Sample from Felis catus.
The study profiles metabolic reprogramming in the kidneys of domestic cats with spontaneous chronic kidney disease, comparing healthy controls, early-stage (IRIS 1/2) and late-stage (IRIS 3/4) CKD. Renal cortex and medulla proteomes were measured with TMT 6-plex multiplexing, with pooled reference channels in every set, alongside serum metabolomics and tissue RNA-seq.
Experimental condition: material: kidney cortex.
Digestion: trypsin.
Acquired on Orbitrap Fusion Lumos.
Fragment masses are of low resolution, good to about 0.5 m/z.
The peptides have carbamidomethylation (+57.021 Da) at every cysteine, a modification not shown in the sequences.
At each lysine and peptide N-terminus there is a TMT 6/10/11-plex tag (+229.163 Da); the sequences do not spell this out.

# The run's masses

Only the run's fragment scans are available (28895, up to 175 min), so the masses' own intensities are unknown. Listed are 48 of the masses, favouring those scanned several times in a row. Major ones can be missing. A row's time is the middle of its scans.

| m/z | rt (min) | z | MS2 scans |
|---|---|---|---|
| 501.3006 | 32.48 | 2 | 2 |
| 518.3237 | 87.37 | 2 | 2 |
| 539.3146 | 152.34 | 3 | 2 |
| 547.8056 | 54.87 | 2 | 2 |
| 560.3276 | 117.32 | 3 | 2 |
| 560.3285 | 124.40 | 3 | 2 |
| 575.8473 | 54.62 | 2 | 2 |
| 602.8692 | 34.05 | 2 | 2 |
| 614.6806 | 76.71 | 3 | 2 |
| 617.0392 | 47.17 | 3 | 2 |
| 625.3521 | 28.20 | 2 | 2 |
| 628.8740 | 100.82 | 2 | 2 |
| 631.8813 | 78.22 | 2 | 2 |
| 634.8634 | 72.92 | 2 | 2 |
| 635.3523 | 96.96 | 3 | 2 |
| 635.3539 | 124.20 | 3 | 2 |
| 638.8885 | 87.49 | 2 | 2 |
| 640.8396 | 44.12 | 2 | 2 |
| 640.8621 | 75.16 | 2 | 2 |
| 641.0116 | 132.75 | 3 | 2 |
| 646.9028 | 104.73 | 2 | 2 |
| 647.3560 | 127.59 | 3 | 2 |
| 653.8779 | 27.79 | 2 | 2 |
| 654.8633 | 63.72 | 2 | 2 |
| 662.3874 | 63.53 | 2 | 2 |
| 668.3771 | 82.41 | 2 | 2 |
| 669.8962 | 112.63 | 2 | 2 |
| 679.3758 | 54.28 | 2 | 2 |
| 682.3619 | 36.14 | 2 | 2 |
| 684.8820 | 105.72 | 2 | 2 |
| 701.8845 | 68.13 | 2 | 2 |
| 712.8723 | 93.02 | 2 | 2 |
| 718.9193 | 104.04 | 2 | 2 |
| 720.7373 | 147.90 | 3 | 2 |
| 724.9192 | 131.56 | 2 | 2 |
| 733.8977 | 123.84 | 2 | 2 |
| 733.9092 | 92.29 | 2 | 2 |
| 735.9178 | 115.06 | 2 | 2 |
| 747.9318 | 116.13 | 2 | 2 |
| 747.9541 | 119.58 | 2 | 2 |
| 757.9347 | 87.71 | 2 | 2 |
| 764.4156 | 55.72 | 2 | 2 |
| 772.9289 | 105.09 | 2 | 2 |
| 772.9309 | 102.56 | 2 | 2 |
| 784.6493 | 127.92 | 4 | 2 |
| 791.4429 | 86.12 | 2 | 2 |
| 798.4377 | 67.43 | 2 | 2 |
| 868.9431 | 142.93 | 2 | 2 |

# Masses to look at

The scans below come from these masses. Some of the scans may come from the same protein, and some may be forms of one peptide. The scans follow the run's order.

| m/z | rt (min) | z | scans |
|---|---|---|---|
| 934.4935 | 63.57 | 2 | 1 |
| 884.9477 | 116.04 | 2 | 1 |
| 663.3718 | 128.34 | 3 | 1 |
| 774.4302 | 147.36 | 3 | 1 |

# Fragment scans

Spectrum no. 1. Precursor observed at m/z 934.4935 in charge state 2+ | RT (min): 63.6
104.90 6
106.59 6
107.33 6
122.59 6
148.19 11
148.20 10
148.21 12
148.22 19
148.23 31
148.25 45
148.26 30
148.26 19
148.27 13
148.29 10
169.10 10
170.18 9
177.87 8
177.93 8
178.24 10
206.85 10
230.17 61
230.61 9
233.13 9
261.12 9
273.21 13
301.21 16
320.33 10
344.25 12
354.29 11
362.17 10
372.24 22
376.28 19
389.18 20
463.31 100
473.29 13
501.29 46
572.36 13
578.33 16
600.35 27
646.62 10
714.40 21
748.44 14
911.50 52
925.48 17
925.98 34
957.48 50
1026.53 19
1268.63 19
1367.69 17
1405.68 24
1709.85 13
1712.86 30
Rank 1: AATPRAASAGGAGVAGEPAG - 65%
From: EH domain binding protein 1 like 1 (EHBP1L1, A0ABI8ALF9), if the peptide is right
Annotation: 273.21 a1 | 301.21 b1 | 344.25 a2 | 354.29 b2-H2O | 372.24 b2 | 473.29 b3 | 501.29 y6 | 600.35 y7 | 748.44 b16++ | 925.98 parent-H2O++ | 1026.53 b9 | 1268.63 b13 | 1367.69 b14

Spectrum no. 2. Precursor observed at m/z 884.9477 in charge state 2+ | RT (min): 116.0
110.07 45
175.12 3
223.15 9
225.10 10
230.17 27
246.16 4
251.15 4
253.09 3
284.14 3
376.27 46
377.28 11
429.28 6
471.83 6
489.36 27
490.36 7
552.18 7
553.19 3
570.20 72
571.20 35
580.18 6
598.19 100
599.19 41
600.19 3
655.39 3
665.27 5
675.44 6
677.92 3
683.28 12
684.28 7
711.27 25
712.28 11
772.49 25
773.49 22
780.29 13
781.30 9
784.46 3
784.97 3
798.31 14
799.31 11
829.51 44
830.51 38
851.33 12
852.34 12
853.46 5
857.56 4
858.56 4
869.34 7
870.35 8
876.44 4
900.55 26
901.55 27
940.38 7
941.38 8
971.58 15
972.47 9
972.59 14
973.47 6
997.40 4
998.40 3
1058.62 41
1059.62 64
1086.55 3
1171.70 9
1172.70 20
Rank 1: GRGPGGGDGGGSPDLGAR - 90%
From: RING-type E3 ubiquitin transferase (TRIM36, A0ABI7Z792)
Annotation: 175.12 y1 | 246.16 y2 | 711.27 b6 | 712.28 b6 iso1 | 772.49 y8 | 798.31 b17++ | 829.51 y9 | 869.34 y10-NH3 | 940.38 b9 | 997.40 b10 | 998.40 b10 iso1 | 1058.62 y12 | 1172.70 y14

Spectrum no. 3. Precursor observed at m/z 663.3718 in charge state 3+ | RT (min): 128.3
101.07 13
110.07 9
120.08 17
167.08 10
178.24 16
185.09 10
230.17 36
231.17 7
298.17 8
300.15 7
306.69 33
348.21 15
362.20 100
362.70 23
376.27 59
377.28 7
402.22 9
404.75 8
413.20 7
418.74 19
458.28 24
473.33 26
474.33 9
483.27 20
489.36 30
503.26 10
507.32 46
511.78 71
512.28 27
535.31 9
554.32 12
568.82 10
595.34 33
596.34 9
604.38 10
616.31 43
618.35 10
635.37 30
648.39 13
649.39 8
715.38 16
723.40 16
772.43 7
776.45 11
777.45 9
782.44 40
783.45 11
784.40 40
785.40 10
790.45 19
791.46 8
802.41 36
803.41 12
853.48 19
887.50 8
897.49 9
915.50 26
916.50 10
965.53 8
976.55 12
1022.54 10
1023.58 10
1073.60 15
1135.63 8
Rank 1: QFWFQGNRYRK - 90%
From: Alpha-ketoglutarate-dependent dioxygenase FTO (FTO, A0ABI7W0K1)
Annotation: 120.08 imm(F) | 348.21 y3++ | 376.27 y1 | 377.28 y1 iso1 | 483.27 y5++ | 511.78 y6++ | 965.53 y5 | 1022.54 y6

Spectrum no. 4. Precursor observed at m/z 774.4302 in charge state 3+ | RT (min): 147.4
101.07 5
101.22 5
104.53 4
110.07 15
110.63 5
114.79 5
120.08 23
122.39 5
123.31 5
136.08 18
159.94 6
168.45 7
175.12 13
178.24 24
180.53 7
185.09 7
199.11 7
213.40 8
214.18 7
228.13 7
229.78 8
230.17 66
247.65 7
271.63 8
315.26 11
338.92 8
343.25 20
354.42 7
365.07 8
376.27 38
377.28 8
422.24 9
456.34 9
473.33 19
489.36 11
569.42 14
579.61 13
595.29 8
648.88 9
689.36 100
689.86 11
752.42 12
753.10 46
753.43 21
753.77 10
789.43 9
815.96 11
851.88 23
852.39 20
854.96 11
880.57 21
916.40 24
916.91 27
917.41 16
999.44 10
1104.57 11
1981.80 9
Rank 1: DATGDQ(deam)VTKDAAEAIK - 50%
From: Isocitrate dehydrogenase [NADP] (IDH1, A0ABI7YFB6), if the peptide is right
Annotation: 376.27 y1 | 377.28 y1 iso1 | 489.36 y2 | 689.36 b5 or y4 | 752.42 y10++ | 916.91 b14++

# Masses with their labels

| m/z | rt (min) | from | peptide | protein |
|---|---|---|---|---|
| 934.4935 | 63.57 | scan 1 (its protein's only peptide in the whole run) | AATPRAASAGGAGVAGEPAG (uncertain) | EHBP1L1, if the peptide is right (rests on one peptide) |
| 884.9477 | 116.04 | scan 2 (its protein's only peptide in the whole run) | GRGPGGGDGGGSPDLGAR | TRIM36 (rests on one peptide) |
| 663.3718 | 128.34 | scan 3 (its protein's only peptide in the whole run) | QFWFQGNRYRK | FTO (rests on one peptide) |
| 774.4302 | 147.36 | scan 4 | DATGDQ(deam)VTKDAAEAIK (only a guess) | IDH1, if the peptide is right |